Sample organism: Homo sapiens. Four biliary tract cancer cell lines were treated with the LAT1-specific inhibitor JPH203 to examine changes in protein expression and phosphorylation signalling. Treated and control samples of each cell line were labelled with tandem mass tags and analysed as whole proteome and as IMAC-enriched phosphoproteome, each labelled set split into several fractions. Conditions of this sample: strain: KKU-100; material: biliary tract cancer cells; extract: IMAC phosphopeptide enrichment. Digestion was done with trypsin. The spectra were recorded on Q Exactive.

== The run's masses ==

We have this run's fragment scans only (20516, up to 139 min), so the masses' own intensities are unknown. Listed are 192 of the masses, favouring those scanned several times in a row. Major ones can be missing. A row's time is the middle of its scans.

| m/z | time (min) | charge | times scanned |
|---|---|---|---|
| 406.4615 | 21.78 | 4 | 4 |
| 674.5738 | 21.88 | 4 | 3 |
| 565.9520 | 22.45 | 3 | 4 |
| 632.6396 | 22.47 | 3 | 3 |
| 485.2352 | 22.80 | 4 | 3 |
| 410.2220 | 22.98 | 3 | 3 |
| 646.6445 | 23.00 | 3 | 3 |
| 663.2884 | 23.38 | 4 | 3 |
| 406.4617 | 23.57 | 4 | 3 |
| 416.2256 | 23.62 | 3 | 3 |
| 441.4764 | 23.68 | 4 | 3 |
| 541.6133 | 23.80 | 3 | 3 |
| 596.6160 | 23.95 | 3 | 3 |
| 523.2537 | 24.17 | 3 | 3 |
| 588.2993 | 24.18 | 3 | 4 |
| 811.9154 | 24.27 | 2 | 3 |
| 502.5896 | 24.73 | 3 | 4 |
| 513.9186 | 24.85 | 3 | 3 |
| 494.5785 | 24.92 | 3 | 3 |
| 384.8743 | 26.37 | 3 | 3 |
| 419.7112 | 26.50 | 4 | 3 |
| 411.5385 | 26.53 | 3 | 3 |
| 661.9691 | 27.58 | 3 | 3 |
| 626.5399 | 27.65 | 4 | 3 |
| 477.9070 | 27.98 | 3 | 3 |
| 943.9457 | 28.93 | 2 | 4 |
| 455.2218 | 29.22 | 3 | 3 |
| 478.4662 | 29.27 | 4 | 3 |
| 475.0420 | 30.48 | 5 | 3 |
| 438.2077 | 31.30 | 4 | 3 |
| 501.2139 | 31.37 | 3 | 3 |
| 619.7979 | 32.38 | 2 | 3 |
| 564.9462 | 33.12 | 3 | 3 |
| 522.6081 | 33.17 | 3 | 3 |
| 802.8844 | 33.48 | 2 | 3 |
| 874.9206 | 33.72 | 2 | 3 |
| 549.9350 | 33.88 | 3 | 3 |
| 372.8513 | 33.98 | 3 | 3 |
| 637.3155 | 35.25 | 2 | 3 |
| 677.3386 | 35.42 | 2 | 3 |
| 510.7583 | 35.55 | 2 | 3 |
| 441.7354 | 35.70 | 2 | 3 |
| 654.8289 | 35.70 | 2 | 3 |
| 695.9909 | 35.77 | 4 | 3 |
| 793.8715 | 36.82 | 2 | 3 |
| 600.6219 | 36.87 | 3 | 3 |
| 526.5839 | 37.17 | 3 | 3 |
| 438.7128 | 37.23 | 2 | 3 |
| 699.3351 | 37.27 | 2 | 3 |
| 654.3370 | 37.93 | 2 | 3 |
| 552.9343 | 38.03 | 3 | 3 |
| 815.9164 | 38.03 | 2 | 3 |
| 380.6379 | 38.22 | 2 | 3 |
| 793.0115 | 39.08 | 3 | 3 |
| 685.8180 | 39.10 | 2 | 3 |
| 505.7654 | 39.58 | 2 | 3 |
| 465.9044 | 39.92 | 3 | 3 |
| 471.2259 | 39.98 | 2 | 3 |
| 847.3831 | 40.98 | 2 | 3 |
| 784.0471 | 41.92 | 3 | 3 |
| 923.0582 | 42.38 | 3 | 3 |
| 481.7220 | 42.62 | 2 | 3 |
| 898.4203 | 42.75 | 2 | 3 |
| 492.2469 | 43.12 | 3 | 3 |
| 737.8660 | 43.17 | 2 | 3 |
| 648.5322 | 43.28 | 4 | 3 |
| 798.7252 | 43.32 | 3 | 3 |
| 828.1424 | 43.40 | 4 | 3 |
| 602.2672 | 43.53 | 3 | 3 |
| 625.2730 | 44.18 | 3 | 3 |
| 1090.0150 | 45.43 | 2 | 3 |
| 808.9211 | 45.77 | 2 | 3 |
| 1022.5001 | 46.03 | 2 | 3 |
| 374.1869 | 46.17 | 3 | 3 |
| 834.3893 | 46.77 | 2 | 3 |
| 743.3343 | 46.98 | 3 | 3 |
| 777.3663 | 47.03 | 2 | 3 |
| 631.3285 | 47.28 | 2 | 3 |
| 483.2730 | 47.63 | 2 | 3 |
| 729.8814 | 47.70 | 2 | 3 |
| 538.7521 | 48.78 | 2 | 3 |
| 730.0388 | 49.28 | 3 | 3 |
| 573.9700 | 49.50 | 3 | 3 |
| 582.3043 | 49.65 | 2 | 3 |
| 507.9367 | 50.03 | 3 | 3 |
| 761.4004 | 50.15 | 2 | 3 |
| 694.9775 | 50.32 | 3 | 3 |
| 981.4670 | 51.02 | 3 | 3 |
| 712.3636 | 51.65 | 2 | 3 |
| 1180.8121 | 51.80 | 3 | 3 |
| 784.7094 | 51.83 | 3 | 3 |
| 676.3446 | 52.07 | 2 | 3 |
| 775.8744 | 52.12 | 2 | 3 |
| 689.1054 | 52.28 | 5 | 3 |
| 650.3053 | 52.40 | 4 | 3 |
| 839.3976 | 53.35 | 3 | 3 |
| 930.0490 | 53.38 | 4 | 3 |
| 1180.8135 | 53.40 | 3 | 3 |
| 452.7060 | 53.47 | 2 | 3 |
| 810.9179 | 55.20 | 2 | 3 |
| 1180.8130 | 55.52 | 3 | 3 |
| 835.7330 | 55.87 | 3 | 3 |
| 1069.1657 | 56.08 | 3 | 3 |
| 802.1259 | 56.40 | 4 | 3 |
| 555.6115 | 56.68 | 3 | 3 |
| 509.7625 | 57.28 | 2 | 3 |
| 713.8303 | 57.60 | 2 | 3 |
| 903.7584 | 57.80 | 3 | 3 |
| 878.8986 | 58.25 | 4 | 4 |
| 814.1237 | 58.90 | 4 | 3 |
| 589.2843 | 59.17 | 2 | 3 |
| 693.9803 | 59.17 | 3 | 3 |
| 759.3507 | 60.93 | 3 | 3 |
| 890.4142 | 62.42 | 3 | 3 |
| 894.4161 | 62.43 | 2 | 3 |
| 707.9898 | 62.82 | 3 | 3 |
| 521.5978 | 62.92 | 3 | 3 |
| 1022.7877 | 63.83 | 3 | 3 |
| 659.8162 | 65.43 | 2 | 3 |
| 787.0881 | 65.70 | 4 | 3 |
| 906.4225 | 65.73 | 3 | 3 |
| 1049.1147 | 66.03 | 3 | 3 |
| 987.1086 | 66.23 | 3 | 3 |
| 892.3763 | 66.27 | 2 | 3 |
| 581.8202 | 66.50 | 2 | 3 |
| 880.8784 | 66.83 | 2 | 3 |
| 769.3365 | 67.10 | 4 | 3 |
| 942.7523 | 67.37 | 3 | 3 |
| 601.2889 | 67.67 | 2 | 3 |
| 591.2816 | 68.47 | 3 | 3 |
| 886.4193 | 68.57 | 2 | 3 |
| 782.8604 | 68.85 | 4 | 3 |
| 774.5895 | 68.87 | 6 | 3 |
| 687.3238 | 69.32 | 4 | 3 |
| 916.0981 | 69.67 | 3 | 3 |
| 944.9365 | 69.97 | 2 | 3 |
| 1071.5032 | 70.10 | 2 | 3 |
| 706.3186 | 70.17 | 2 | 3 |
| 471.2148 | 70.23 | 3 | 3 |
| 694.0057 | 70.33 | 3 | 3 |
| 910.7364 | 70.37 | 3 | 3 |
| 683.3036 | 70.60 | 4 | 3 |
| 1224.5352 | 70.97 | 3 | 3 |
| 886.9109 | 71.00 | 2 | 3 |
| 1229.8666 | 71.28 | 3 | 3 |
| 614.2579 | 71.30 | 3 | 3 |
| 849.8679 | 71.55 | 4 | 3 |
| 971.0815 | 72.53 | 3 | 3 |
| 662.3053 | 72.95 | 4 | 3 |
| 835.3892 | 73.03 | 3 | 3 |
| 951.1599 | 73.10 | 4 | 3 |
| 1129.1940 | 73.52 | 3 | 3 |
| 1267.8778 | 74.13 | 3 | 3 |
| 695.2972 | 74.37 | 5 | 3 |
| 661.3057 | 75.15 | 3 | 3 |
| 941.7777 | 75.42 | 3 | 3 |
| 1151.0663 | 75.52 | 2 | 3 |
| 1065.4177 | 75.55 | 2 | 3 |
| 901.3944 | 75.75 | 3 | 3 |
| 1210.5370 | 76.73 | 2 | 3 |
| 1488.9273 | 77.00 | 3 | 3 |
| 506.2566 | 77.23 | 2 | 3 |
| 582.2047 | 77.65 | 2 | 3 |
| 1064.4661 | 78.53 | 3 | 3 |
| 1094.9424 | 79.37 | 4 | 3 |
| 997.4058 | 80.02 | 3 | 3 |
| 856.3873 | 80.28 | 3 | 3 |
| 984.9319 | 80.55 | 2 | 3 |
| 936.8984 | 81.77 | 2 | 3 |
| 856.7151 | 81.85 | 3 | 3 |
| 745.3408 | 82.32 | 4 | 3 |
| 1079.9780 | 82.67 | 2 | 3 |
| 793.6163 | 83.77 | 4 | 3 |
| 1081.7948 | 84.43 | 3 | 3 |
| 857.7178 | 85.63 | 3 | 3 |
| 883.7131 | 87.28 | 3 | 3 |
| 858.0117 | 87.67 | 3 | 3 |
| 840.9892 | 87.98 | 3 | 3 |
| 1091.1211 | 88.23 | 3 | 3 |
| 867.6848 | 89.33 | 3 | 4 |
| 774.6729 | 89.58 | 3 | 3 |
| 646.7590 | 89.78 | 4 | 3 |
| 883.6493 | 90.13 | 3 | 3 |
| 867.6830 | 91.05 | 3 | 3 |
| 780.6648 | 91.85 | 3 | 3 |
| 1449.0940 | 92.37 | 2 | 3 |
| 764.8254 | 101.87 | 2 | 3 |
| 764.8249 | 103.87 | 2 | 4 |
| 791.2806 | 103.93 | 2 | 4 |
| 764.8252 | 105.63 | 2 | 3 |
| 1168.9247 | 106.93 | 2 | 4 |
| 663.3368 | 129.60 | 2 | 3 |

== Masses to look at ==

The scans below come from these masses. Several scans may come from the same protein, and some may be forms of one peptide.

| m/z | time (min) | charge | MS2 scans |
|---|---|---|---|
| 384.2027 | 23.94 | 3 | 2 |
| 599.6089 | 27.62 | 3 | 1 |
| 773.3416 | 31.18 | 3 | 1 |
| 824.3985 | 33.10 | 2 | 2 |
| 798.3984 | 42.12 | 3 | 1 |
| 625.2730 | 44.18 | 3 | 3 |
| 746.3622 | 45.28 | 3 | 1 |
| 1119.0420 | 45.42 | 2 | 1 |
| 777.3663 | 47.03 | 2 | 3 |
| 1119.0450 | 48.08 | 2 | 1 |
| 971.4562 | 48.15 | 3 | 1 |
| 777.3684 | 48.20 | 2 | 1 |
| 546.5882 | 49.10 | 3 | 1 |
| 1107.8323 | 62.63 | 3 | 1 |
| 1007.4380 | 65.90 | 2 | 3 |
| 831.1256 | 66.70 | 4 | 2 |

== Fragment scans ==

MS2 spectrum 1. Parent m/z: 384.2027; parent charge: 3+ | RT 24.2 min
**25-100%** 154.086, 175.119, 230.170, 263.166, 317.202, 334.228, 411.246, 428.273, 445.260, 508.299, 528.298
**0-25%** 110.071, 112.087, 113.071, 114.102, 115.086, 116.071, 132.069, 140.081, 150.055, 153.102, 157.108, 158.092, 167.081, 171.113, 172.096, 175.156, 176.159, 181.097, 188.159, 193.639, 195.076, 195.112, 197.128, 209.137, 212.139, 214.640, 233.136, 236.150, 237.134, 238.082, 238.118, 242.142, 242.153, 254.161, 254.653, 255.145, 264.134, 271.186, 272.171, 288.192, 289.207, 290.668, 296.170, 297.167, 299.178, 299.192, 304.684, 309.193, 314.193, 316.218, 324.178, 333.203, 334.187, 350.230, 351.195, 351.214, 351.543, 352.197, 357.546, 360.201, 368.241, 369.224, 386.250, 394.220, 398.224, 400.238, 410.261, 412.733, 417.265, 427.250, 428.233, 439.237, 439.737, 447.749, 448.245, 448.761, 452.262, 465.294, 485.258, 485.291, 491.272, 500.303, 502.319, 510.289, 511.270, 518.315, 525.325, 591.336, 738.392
Identified fragments: 112.087 Imm-R-NH3; 157.108 y(1)-H2O; 158.092 y(1)-NH3; 175.119 y(1); 195.112 internal PP; 214.640 y(3)++; 230.170 whole tag; 254.161 internal PR; 254.653 y(4)-NH3++; 263.166 y(4)++; 289.207 a(1); 304.684 y(5)-H3PO4++; 314.193 y(2)-NH3; 317.202 b(1); 351.214 internal PPR; 351.543 parent-H3PO4+++; 410.261 y(3)-H2O; 411.246 y(3)-NH3; 417.265 a(2); 427.250 b(2)-H2O; 428.233 b(2)-NH3; 428.273 y(3); 445.260 b(2); 508.299 y(4)-NH3; 525.325 y(4); 528.298 b(3)-H3PO4
Suggested sequence: (tmt)-SQT(ph)PPRR (99%)

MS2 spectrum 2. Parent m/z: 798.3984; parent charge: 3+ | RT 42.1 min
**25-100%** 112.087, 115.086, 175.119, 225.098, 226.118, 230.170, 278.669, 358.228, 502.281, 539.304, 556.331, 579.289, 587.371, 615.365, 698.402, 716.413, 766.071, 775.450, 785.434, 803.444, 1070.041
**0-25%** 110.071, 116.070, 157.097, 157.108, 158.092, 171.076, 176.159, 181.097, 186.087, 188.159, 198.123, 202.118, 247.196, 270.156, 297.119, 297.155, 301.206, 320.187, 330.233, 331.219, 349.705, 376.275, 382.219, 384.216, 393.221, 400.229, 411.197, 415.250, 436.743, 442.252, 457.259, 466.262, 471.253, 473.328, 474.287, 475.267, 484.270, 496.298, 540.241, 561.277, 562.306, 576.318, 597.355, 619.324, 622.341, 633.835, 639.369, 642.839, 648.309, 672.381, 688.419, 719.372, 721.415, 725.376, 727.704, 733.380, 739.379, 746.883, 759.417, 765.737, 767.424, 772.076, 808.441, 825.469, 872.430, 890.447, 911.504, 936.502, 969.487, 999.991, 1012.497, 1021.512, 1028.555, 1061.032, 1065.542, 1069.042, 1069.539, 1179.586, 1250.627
Identified fragments: 112.087 Imm-R-NH3; 157.108 y(1)-H2O; 158.092 y(1)-NH3; 175.119 y(1); 186.087 internal AN; 198.123 internal PQ-CO; 226.118 internal PQ; 230.170 whole tag; 270.156 y(4)-NH3++; 278.669 y(4)++; 297.155 internal PQA; 320.187 y(5)-H3PO4++; 330.233 a(1); 331.219 y(2); 358.228 b(1); 382.219 internal PQR; 411.197 internal PQAN; 415.250 b(2); 442.252 y(3)-NH3; 474.287 a(3); 484.270 b(3)-H2O; 502.281 b(3); 539.304 y(4)-NH3; 540.241 internal PQANE; 556.331 y(4); 587.371 a(4); 597.355 b(4)-H2O; 615.365 b(4); 639.369 y(5)-H3PO4; 688.419 a(5); 698.402 b(5)-H2O; 716.413 b(5); 746.883 y(13)-H3PO4++; 765.737 parent-H3PO4+++; 766.071 parent-H3PO4+++ 13C; 775.450 a(6); 785.434 b(6)-H2O; 803.444 b(6); 825.469 y(7)-H3PO4; 969.487 y(18)-H3PO4++; 1028.555 b(8)
Suggested sequence: (tmt)-QGSITSPQANEQSVT(ph)PQRR (98%)

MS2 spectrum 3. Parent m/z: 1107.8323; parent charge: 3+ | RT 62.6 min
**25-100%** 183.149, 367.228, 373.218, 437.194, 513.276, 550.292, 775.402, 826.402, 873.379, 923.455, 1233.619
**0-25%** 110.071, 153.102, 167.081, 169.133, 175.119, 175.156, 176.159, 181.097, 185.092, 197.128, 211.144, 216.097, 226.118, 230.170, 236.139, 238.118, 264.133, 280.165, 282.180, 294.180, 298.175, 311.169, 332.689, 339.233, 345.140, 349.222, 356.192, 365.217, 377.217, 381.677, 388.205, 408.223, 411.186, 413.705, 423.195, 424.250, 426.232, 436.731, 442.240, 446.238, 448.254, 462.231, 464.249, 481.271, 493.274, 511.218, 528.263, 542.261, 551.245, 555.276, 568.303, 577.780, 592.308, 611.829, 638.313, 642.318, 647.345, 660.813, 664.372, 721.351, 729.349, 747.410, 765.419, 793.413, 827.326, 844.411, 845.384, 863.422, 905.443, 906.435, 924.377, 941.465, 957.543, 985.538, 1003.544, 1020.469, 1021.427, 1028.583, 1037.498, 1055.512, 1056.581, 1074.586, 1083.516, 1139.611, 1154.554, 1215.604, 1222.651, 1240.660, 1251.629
Identified fragments: 110.071 Imm-H; 167.081 internal PS-H2O; 169.133 internal PV-CO; 175.119 y(1); 183.149 internal PL-CO; 185.092 internal PS; 197.128 internal PV; 211.144 internal PL; 216.097 internal SQ; 226.118 internal PQ; 230.170 whole tag; 280.165 internal PLS-H2O; 282.180 internal PLA; 298.175 internal PLS; 311.169 internal PVN; 339.233 a(1); 345.140 internal SQE; 356.192 y(3)-NH3; 367.228 b(1); 373.218 y(3); 388.205 b(6)-H3PO4++; 408.223 internal PVNP; 411.186 internal PPSE; 413.705 y(8)-H3PO4++; 424.250 b(2); 426.232 internal PLSQ; 436.731 b(7)-H3PO4++; 437.194 b(6)++; 442.240 y(4)-H3PO4; 462.231 y(9)-H3PO4++; 481.271 b(3); 493.274 b(8)-H3PO4++; 511.218 y(9)++; 513.276 y(5)-H3PO4; 542.261 b(8)++; 550.292 b(4)-H3PO4; 555.276 internal PLSQE; 577.780 b(9)++; 592.308 internal PVNPPS; 642.318 y(6)-H3PO4; 647.345 b(5)-H3PO4; 729.349 y(7)-H3PO4; 775.402 b(6)-H3PO4; 826.402 y(8)-H3PO4; 827.326 y(7); 845.384 a(6); 873.379 b(6); 923.455 y(9)-H3PO4; 924.377 y(8); 985.538 b(8)-H3PO4; 1021.427 y(9); 1037.498 y(10)-H3PO4; 1056.581 b(9)-H3PO4; 1083.516 b(8); 1154.554 b(9); 1233.619 y(12)-H3PO4
Suggested sequence: (tmt)-HGGS(ph)PQPLATT(ph)PLSQEPVNPPSEAS(ph)PTR (65%); else (tmt)-HGGS(ph)PQPLATTPLS(ph)QEPVNPPSEAS(ph)PTR (25%); else (tmt)-HGGS(ph)PQPLAT(ph)TPLSQEPVNPPSEAS(ph)PTR (10%)

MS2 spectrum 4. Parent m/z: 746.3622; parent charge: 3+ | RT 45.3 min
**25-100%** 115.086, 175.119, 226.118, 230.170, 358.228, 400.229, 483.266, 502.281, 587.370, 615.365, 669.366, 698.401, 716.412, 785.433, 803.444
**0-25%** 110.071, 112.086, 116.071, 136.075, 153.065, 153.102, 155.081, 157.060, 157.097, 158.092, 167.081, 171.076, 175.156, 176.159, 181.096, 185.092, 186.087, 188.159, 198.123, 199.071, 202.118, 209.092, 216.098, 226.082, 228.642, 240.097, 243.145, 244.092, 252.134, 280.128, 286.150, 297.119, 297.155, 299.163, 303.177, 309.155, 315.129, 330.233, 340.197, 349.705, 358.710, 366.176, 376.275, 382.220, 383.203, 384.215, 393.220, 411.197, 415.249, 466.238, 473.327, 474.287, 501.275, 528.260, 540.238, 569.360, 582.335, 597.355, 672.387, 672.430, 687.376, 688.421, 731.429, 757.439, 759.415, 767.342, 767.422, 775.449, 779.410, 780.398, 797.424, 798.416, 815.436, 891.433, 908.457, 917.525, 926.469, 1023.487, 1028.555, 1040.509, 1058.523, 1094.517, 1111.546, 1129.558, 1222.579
Compared with scan 2, the neutral mass is about 156.11 Da lighter. Shared peaks include that scan's b(1), b(2), b(3), b(4), b(5), b(6), b(8) and y(1). Shifted by that mass: that scan's y(4) to 400.229 (y(3) here).
Identified fragments: 112.086 Imm-R-NH3; 157.097 internal SP-CO; 158.092 y(1)-NH3; 167.081 internal SP-H2O; 175.119 y(1); 185.092 internal SP; 186.087 internal AN; 198.123 internal PQ-CO; 216.098 internal QS; 226.082 internal NE-H2O; 226.118 internal PQ; 230.170 whole tag; 244.092 internal NE; 286.150 y(2)-NH3; 297.119 internal ANE-H2O; 297.155 internal PQA; 303.177 y(2); 315.129 internal ANE; 330.233 a(1); 358.228 b(1); 382.220 y(3)-H2O; 383.203 y(3)-NH3; 400.229 y(3); 411.197 internal PQAN; 415.249 b(2); 474.287 a(3); 483.266 y(4)-H3PO4; 502.281 b(3); 540.238 internal PQANE; 582.335 y(5)-H3PO4; 587.370 a(4); 597.355 b(4)-H2O; 615.365 b(4); 669.366 y(6)-H3PO4; 688.421 a(5); 698.401 b(5)-H2O; 716.412 b(5); 767.342 y(6); 775.449 a(6); 785.433 b(6)-H2O; 797.424 y(7)-H3PO4; 803.444 b(6); 891.433 y(17)-H3PO4++; 926.469 y(8)-H3PO4; 1028.555 b(8); 1040.509 y(9)-H3PO4; 1111.546 y(10)-H3PO4
Suggested sequence: (tmt)-QGSITSPQANEQSVT(ph)PQR (98%)

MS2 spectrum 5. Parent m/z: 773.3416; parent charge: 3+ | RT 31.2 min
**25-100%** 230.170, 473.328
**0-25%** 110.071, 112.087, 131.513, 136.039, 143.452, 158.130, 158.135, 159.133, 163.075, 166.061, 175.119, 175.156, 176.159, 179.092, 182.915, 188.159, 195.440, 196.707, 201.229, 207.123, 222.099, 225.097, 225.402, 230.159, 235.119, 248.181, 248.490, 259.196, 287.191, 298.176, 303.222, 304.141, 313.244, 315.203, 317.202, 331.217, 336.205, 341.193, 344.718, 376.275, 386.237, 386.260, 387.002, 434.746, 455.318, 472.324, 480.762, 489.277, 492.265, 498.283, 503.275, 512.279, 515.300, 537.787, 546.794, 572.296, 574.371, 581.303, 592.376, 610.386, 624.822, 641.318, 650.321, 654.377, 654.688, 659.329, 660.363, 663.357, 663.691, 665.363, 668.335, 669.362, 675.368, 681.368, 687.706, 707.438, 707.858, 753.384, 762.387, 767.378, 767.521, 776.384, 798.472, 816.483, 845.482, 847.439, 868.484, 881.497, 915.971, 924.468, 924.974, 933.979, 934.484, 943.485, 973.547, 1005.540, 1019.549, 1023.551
Identified fragments: 110.071 Imm-H; 112.087 Imm-R-NH3; 207.123 internal PH-CO; 225.097 internal HS; 230.170 whole tag; 235.119 internal PH; 303.222 a(1); 331.217 b(1); 336.205 b(4)++; 341.193 internal PSR; 376.275 y(1); 434.746 b(6)-H3PO4++; 455.318 y(2)-H2O; 473.328 y(2); 503.275 b(7)-H3PO4++; 515.300 b(3); 546.794 b(8)-H3PO4++; 592.376 y(3)-H2O; 610.386 y(3); 654.377 b(4)-NH3; 707.438 y(4); 868.484 b(6)-H3PO4; 1005.540 b(7)-H3PO4
Suggested sequence: (tmt)-TPSRQS(ph)HSSS(ph)S(ph)PHPK(tmt) (25%); else (tmt)-TPSRQS(ph)HSS(ph)SS(ph)PHPK(tmt) (20%); else (tmt)-TPSRQS(ph)HS(ph)S(ph)SSPHPK(tmt) (20%); else (tmt)-TPSRQS(ph)HSS(ph)S(ph)SPHPK(tmt) (10%)

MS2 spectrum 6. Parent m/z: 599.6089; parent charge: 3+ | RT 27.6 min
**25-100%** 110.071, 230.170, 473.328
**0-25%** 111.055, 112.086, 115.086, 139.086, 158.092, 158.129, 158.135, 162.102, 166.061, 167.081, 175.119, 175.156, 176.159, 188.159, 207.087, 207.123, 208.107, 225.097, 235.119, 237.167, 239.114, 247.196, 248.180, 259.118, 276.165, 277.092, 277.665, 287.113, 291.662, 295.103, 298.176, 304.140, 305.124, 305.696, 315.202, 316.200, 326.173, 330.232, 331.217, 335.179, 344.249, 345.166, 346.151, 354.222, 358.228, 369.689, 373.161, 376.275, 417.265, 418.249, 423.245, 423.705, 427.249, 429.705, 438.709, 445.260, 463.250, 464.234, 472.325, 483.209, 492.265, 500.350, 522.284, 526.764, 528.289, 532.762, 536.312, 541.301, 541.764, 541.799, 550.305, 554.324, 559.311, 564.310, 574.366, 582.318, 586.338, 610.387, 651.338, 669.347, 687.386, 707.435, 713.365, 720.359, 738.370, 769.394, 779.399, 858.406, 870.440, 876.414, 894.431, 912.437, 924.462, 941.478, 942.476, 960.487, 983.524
Identified fragments: 110.071 Imm-H; 207.087 internal SH-H2O; 207.123 internal PH-CO; 225.097 internal SH; 230.170 whole tag; 235.119 internal PH; 237.167 y(2)++; 291.662 b(3)++; 305.696 y(3)++; 326.173 b(4)-H2O++; 330.232 a(1); 335.179 b(4)++; 354.222 y(4)++; 358.228 b(1); 369.689 b(5)-H3PO4++; 376.275 y(1); 417.265 a(2); 427.249 b(2)-H2O; 445.260 b(2); 473.328 y(2); 554.324 a(3); 564.310 b(3)-H2O; 582.318 b(3); 610.387 y(3); 651.338 b(4)-H2O; 669.347 b(4); 707.435 y(4); 738.370 b(5)-H3PO4
Suggested sequence: (tmt)-QSHSS(ph)SS(ph)PHPK(tmt) (65%); else (tmt)-QSHSS(ph)S(ph)SPHPK(tmt) (25%); else (tmt)-QSHSSS(ph)S(ph)PHPK(tmt) (5%)

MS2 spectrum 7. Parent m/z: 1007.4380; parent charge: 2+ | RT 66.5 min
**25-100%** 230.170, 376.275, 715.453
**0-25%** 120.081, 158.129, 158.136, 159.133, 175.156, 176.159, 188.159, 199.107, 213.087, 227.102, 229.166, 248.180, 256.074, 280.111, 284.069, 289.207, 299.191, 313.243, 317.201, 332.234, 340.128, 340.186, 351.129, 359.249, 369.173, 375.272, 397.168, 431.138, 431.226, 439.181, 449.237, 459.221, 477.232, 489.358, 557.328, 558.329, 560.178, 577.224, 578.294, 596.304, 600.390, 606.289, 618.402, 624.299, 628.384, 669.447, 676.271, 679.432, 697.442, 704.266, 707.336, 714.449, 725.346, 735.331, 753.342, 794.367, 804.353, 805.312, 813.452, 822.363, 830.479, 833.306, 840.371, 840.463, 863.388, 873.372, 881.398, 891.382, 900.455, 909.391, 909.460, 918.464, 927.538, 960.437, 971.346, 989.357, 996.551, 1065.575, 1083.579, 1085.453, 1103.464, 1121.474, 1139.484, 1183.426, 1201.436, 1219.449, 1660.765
Identified fragments: 120.081 Imm-F; 199.107 internal PE-CO; 213.087 internal PD; 227.102 internal PE; 230.170 whole tag; 340.186 internal PEL; 359.249 y(1)-NH3; 369.173 a(1); 376.275 y(1); 397.168 b(1); 439.181 internal PDPE; 459.221 b(2)-H3PO4; 489.358 y(2); 600.390 y(3)-H2O; 606.289 b(3)-H3PO4; 618.402 y(3); 676.271 a(3); 697.442 y(4)-H2O; 704.266 b(3); 715.453 y(4); 735.331 b(4)-H3PO4; 805.312 a(4); 813.452 y(5)-NH3; 822.363 b(5)-H3PO4; 830.479 y(5); 833.306 b(4); 927.538 y(6); 989.357 b(6)-H3PO4; 996.551 y(7)-H3PO4; 1083.579 y(8)-H3PO4; 1201.436 b(8)-H3PO4
Suggested sequence: (tmt)-S(ph)C(cam)FESS(ph)PDPELK(tmt) (65%); else (tmt)-SC(cam)FES(ph)S(ph)PDPELK(tmt) (35%)

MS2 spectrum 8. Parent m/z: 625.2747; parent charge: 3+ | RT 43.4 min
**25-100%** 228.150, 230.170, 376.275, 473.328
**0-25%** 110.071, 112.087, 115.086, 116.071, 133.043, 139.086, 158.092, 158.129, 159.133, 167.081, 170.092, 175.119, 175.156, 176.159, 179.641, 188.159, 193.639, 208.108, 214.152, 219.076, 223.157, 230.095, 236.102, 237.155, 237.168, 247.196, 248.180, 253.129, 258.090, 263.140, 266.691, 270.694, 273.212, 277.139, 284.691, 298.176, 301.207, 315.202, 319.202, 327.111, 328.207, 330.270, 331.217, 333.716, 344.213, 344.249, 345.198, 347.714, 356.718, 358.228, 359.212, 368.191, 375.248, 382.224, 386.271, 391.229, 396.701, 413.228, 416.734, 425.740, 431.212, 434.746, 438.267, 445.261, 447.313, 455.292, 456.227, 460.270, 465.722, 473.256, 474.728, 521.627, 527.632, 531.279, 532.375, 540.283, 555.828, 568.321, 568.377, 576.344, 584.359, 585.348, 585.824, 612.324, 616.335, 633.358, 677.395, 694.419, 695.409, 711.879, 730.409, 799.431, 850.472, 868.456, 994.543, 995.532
Identified fragments: 112.087 Imm-R-NH3; 133.043 Imm-C(cam); 193.639 b(1)++; 228.150 b(2)-H3PO4++; 230.170 whole tag; 237.168 y(2)++; 277.139 b(2)++; 284.691 b(3)-H3PO4++; 368.191 b(4)-H3PO4++; 376.275 y(1); 386.271 b(1); 396.701 b(5)-H3PO4++; 455.292 b(2)-H3PO4; 473.328 y(2); 568.377 b(3)-H3PO4; 616.335 y(3)-NH3; 633.358 y(3); 730.409 y(4); 799.431 y(5)-H3PO4
Suggested sequence: (tmt)-RS(ph)LS(ph)GSS(ph)PC(cam)PK(tmt) (60%); else (tmt)-RS(ph)LSGS(ph)S(ph)PC(cam)PK(tmt) (20%); else (tmt)-RS(ph)LS(ph)GS(ph)SPC(cam)PK(tmt) (15%)

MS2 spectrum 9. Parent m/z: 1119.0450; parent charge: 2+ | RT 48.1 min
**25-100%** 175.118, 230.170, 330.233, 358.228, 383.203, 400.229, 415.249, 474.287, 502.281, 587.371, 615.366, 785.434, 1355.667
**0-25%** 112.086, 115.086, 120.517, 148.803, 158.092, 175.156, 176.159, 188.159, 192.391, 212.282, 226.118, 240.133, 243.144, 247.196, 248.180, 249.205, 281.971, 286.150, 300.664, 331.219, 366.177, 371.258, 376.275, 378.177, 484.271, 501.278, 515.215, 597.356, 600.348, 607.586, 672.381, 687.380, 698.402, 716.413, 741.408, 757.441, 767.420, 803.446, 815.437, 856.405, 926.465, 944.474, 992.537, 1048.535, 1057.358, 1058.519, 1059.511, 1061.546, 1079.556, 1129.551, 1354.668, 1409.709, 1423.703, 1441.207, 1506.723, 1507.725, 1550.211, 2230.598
The same neutral mass as scan 4, in a different charge state, but 3 min later. A modification may sit on another residue here, which would move the fragments between the two sites. Recurring here: that scan's b(1), b(2), b(3), b(4), b(5), y(1) and y(3).
Identified fragments: 112.086 Imm-R-NH3; 158.092 y(1)-NH3; 175.118 y(1); 226.118 internal PQ; 230.170 whole tag; 286.150 y(2)-NH3; 330.233 a(1); 358.228 b(1); 383.203 y(3)-NH3; 400.229 y(3); 415.249 b(2); 474.287 a(3); 484.271 b(3)-H2O; 501.278 y(4); 502.281 b(3); 587.371 a(4); 597.356 b(4)-H2O; 600.348 y(5); 615.366 b(4); 687.380 y(6); 698.402 b(5)-H2O; 716.413 b(5); 785.434 b(6)-H3PO4; 815.437 y(7); 926.465 y(8)-H2O; 944.474 y(8); 1058.519 y(9); 1129.551 y(10); 1354.668 y(12); 1355.667 y(12) 13C
Suggested sequence: (tmt)-QGSITS(ph)PQANEQSVTPQR (99%)

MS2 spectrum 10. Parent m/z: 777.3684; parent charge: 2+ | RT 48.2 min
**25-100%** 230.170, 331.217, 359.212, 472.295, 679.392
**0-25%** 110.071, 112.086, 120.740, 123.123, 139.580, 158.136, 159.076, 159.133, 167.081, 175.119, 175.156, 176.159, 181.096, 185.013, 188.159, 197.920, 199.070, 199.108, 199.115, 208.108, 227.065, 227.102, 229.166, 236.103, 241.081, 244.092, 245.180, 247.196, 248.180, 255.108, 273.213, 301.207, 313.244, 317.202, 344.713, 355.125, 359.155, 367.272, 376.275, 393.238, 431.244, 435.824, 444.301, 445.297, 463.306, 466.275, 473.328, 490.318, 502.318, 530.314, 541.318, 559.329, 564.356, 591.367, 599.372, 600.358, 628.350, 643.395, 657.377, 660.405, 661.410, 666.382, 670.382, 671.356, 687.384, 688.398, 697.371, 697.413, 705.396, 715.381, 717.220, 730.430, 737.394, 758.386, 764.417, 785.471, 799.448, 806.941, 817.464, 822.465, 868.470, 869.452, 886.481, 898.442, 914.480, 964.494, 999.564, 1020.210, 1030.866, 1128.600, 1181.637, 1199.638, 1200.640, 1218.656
Identified fragments: 230.170 whole tag; 331.217 a(1); 359.212 b(1); 376.275 y(1); 444.301 a(2); 445.297 y(2)-H2O; 463.306 y(2); 472.295 b(2); 541.318 b(3)-H2O; 559.329 b(3); 564.356 y(3); 628.350 b(4)-H3PO4; 643.395 y(4)-H2O; 661.410 y(4); 730.430 y(5)-H3PO4
Suggested sequence: (tmt)-EISS(ph)S(ph)PTSK(tmt) (70%); else (tmt)-EIS(ph)SS(ph)PTSK(tmt) (30%)

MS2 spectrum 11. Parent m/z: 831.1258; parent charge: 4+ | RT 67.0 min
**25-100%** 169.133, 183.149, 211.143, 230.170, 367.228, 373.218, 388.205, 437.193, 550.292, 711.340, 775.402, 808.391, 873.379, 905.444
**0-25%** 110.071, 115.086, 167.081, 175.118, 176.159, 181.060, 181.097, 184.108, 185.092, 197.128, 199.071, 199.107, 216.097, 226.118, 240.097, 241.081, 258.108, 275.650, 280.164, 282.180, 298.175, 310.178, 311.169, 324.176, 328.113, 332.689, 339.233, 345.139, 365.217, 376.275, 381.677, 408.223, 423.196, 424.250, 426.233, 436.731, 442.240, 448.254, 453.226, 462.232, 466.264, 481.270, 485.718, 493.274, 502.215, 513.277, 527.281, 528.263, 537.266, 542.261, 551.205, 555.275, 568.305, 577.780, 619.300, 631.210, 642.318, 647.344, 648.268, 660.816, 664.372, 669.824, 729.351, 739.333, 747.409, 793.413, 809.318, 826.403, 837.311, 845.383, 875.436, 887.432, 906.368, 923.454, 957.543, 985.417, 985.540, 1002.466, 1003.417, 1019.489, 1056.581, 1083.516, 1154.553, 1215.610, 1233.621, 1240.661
Identified fragments: 110.071 Imm-H; 167.081 internal PS-H2O; 169.133 internal PV-CO; 175.118 y(1); 181.097 internal TP-H2O; 183.149 internal PL-CO; 185.092 internal PS; 197.128 internal PV; 199.107 internal TP; 211.143 internal PL; 216.097 internal SQ; 226.118 internal PQ; 230.170 whole tag; 240.097 internal QE-H2O; 258.108 internal QE; 275.650 b(4)-H3PO4++; 280.164 internal PLS-H2O; 282.180 internal PLA; 298.175 internal PLS; 311.169 internal PVN; 324.176 b(5)-H3PO4++; 339.233 a(1); 345.139 internal SQE; 367.228 b(1); 373.218 y(3); 388.205 b(6)-H3PO4++; 408.223 internal PVNP; 424.250 b(2); 426.233 internal PLSQ; 436.731 b(7)-H3PO4++; 437.193 b(6)++; 442.240 y(4)-H3PO4; 462.232 y(9)-H3PO4++; 481.270 b(3); 485.718 b(7)++; 493.274 b(8)-H3PO4++; 502.215 y(9)-H2O++; 513.277 y(5)-H3PO4; 542.261 b(8)++; 550.292 b(4)-H3PO4; 555.275 internal PLSQE; 577.780 b(9)++; 619.300 b(10)-H3PO4++; 642.318 y(6)-H3PO4; 647.344 b(5)-H3PO4; 648.268 b(4); 669.824 b(11)-H3PO4++; 729.351 y(7)-H3PO4; 775.402 b(6)-H3PO4; 809.318 y(7)-H2O; 826.403 y(8)-H3PO4; 845.383 a(6); 873.379 b(6); 906.368 y(8)-H2O; 923.454 y(9)-H3PO4; 985.540 b(8)-H3PO4; 1003.417 y(9)-H2O; 1056.581 b(9)-H3PO4; 1083.516 b(8); 1154.553 b(9); 1233.621 y(12)-H3PO4
Suggested sequence: (tmt)-HGGS(ph)PQPLAT(ph)TPLSQEPVNPPSEAS(ph)PTR (55%); else (tmt)-HGGS(ph)PQPLATT(ph)PLSQEPVNPPSEAS(ph)PTR (40%)

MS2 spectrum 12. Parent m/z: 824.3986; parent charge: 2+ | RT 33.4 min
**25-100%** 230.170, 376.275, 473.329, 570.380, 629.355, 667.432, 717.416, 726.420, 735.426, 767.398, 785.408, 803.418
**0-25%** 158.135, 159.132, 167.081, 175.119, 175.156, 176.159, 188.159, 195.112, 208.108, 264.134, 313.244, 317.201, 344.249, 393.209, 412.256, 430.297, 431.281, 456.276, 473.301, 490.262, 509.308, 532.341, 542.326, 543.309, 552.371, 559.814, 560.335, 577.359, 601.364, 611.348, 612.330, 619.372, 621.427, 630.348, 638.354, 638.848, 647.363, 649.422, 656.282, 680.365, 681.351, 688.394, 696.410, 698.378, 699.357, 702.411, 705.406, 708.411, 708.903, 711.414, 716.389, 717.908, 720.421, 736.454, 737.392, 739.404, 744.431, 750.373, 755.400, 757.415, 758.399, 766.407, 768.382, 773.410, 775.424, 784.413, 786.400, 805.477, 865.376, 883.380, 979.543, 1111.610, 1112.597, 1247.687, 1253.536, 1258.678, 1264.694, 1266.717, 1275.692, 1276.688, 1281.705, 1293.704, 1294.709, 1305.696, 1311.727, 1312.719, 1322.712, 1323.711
Identified fragments: 230.170 whole tag; 317.201 b(1); 376.275 y(1); 456.276 b(2)-NH3; 473.301 b(2); 473.329 y(2); 532.341 a(3); 542.326 b(3)-H2O; 543.309 b(3)-NH3; 552.371 y(3)-H2O; 560.335 b(3); 570.380 y(3); 619.372 a(4); 629.355 b(4)-H2O; 647.363 b(4); 649.422 y(4)-H2O; 667.432 y(4); 716.389 b(5)-H3PO4; 736.454 y(5)-H3PO4; 883.380 b(6)-H3PO4
Suggested sequence: (tmt)-SRSSS(ph)S(ph)PPPK(tmt) (95%); else (tmt)-SRSS(ph)SS(ph)PPPK(tmt) (5%)

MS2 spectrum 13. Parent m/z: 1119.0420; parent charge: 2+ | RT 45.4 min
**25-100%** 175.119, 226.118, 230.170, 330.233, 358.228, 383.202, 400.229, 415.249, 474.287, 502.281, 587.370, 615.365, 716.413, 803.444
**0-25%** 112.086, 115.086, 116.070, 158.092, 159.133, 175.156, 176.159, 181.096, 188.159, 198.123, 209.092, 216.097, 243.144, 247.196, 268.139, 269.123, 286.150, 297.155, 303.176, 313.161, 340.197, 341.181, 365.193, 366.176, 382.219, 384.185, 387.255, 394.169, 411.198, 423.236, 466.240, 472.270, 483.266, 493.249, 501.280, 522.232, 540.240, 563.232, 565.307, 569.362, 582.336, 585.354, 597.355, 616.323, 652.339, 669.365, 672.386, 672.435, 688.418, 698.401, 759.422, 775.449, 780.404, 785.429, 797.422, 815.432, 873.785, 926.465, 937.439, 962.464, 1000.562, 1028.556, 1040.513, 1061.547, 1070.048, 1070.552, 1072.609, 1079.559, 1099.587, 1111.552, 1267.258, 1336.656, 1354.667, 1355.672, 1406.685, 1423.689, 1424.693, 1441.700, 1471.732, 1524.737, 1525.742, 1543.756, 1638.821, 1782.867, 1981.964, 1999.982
Same neutral mass as scan 4, at another charge and at about the same time. Shared peaks include scan 4's b(3), b(4), b(5), b(6), b(8), y(1), y(2) and y(3).
Identified fragments: 112.086 Imm-R-NH3; 158.092 y(1)-NH3; 175.119 y(1); 198.123 internal PQ-CO; 216.097 internal QS; 226.118 internal PQ; 230.170 whole tag; 286.150 y(2)-NH3; 297.155 internal PQA; 303.176 y(2); 330.233 a(1); 358.228 b(1); 382.219 y(3)-H2O; 383.202 y(3)-NH3; 384.185 internal SPQA; 387.255 a(2); 400.229 y(3); 411.198 internal PQAN; 415.249 b(2); 474.287 a(3); 483.266 y(4)-H3PO4; 502.281 b(3); 540.240 internal PQANE; 563.232 y(4)-H2O; 582.336 y(5)-H3PO4; 587.370 a(4); 597.355 b(4)-H2O; 615.365 b(4); 669.365 y(6)-H3PO4; 688.418 a(5); 698.401 b(5)-H2O; 716.413 b(5); 775.449 a(6); 785.429 b(6)-H2O; 797.422 y(7)-H3PO4; 803.444 b(6); 926.465 y(8)-H3PO4; 1000.562 a(8); 1028.556 b(8); 1040.513 y(9)-H3PO4; 1070.048 parent-H3PO4++; 1099.587 b(9); 1111.552 y(10)-H3PO4; 1336.656 y(12)-H3PO4; 1423.689 y(13)-H3PO4; 1424.693 y(13)-H3PO4 13C; 1524.737 y(14)-H3PO4; 1525.742 y(14)-H3PO4 13C; 1638.821 b(14)-H2O
Suggested sequence: (tmt)-QGSITSPQANEQSVT(ph)PQR (98%)

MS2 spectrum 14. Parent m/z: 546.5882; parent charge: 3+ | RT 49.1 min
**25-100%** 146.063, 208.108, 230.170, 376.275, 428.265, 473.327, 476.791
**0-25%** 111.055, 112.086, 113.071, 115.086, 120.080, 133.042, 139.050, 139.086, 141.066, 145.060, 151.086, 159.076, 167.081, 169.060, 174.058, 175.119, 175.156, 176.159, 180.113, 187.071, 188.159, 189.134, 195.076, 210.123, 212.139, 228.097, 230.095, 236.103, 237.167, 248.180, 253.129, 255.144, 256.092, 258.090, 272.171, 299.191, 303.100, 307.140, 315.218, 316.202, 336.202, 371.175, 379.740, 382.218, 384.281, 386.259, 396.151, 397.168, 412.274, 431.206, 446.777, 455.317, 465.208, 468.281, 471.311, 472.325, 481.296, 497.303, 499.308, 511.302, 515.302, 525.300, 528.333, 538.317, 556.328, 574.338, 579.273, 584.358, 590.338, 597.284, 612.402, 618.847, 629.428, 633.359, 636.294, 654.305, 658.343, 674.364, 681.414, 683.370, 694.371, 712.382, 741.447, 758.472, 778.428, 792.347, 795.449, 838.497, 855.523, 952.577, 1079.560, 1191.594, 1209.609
Identified fragments: 133.042 Imm-C(cam); 230.170 whole tag; 237.167 y(2)++; 376.275 y(1); 397.168 b(1); 412.274 b(2)-H3PO4; 455.317 y(2)-H2O; 473.327 y(2); 499.308 b(3)-H3PO4; 556.328 b(4)-H3PO4; 579.273 b(3)-H2O; 597.284 b(3); 633.359 y(3); 636.294 b(4)-H2O; 654.305 b(4)
Suggested sequence: (tmt)-S(ph)LSGSS(ph)PC(cam)PK(tmt) (85%)

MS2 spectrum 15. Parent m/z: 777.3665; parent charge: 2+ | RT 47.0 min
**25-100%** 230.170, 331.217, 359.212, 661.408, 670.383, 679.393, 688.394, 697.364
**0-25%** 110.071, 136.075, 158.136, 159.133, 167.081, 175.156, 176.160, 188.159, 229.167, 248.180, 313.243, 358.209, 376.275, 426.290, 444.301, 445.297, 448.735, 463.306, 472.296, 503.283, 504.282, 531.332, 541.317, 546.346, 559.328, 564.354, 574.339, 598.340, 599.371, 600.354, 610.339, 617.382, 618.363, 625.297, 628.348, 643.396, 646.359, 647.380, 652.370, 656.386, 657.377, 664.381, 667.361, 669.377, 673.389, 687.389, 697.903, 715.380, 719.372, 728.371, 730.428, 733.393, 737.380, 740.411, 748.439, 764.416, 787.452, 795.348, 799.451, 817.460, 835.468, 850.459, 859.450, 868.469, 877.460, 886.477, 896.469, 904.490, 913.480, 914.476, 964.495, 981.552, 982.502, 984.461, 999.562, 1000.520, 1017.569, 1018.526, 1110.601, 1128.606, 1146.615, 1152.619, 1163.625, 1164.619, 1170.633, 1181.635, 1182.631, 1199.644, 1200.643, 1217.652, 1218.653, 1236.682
Identified fragments: 230.170 whole tag; 331.217 a(1); 359.212 b(1); 376.275 y(1); 444.301 a(2); 445.297 y(2)-H2O; 463.306 y(2); 472.296 b(2); 541.317 b(3)-H3PO4; 546.346 y(3)-H2O; 564.354 y(3); 628.348 b(4)-H3PO4; 643.396 y(4)-H2O; 661.408 y(4); 728.371 parent-H3PO4++; 730.428 y(5)-H3PO4; 795.348 b(5)-H3PO4; 817.460 y(6)-H3PO4; 984.461 y(7)-H3PO4
Suggested sequence: (tmt)-EIS(ph)SS(ph)PTSK(tmt) (55%); else (tmt)-EISS(ph)S(ph)PTSK(tmt) (40%)

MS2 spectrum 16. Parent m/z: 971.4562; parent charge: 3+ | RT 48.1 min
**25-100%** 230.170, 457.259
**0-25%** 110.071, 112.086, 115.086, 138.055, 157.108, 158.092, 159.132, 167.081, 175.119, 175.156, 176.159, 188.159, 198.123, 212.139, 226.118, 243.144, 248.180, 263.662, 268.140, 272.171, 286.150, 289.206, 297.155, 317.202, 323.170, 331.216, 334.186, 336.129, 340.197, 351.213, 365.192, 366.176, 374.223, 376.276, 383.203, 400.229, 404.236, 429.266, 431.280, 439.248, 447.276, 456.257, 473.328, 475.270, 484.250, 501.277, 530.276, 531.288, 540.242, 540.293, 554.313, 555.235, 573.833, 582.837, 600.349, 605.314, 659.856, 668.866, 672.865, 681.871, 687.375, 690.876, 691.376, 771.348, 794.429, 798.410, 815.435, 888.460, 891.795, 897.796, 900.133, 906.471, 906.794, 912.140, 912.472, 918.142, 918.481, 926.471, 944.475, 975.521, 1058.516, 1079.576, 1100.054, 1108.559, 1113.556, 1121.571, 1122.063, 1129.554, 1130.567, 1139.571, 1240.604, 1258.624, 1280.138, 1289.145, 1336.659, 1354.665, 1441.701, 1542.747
Relative to scan 9, the neutral mass is about 675.27 Da heavier. The peaks in common include that scan's y(4), y(5), y(6), y(7), y(8), y(9), y(10) and y(12).
Identified fragments: 112.086 Imm-R-NH3; 157.108 y(1)-H2O; 158.092 y(1)-NH3; 175.119 y(1); 198.123 internal PQ-CO; 226.118 internal PQ; 230.170 whole tag; 286.150 y(2)-NH3; 289.206 a(1); 297.155 internal PQA; 317.202 b(1); 351.213 internal PPR; 374.223 b(2); 383.203 y(3)-NH3; 400.229 y(3); 404.236 b(6)-H3PO4++; 457.259 b(3)-H3PO4; 484.250 y(4)-NH3; 501.277 y(4); 540.242 internal PQANE; 540.293 b(9)-H3PO4++; 554.313 b(4)-H3PO4; 555.235 b(3); 600.349 y(5); 687.375 y(6); 798.410 y(7)-NH3; 815.435 y(7); 926.471 y(8)-H2O; 944.475 y(8); 1058.516 y(9); 1079.576 b(9)-H3PO4; 1129.554 y(10); 1130.567 y(21)-H3PO4++; 1336.659 y(12)-H2O; 1354.665 y(12); 1441.701 y(13)
Suggested sequence: (tmt)-SGT(ph)PPRQGSIT(ph)SPQANEQSVTPQR (55%); else (tmt)-SGT(ph)PPRQGSITS(ph)PQANEQSVTPQR (40%); else (tmt)-SGT(ph)PPRQGS(ph)ITSPQANEQSVTPQR (5%)

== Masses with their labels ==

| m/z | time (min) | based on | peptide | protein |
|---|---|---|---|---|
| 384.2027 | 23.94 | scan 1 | (tmt)-SQT(ph)PPRR | SRRM2 |
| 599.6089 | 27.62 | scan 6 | (tmt)-QSHSS(ph)SS(ph)PHPK(tmt) (site uncertain) | SRRM2 |
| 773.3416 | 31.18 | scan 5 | (tmt)-TPSRQS(ph)HSSS(ph)S(ph)PHPK(tmt) (only a guess) | SRRM2, if the peptide is right |
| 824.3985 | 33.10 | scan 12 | (tmt)-SRSSS(ph)S(ph)PPPK(tmt) (site uncertain) | SRRM2 |
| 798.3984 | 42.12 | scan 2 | (tmt)-QGSITSPQANEQSVT(ph)PQRR | SRRM2 |
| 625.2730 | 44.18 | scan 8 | (tmt)-RS(ph)LS(ph)GSS(ph)PC(cam)PK(tmt) (site uncertain) | SRRM2 |
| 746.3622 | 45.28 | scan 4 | (tmt)-QGSITSPQANEQSVT(ph)PQR | SRRM2 |
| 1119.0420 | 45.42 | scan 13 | (tmt)-QGSITSPQANEQSVT(ph)PQR | SRRM2 |
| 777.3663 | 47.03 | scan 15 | (tmt)-EIS(ph)SS(ph)PTSK(tmt) (site uncertain) | SRRM2 |
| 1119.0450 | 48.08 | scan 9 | (tmt)-QGSITS(ph)PQANEQSVTPQR | SRRM2 |
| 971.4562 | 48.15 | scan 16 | (tmt)-SGT(ph)PPRQGSIT(ph)SPQANEQSVTPQR (site uncertain) | SRRM2 |
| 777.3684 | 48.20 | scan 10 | (tmt)-EISS(ph)S(ph)PTSK(tmt) (site uncertain) | SRRM2 |
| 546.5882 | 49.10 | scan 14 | (tmt)-S(ph)LSGSS(ph)PC(cam)PK(tmt) | SRRM2 |
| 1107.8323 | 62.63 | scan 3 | (tmt)-HGGS(ph)PQPLATT(ph)PLSQEPVNPPSEAS(ph)PTR (site uncertain) | SRRM2 |
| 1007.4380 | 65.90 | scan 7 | (tmt)-S(ph)C(cam)FESS(ph)PDPELK(tmt) (site uncertain) | SRRM2 |
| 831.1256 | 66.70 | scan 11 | (tmt)-HGGS(ph)PQPLAT(ph)TPLSQEPVNPPSEAS(ph)PTR (site uncertain) | SRRM2 |

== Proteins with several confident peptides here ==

- Scans 1, 2, 3, 4, 6, 7, 8, 9, 10, 11, 12, 13, 14, 15 and 16: 11 peptides of Serine/arginine repetitive matrix protein 2 (SRRM2, Q9UQ35). These scans cover residues 374-401, 452-460, 777-787, 790-796, 815-824, 833-843 and 846-882 of its 2752 residues. Scan 5 may belong here too.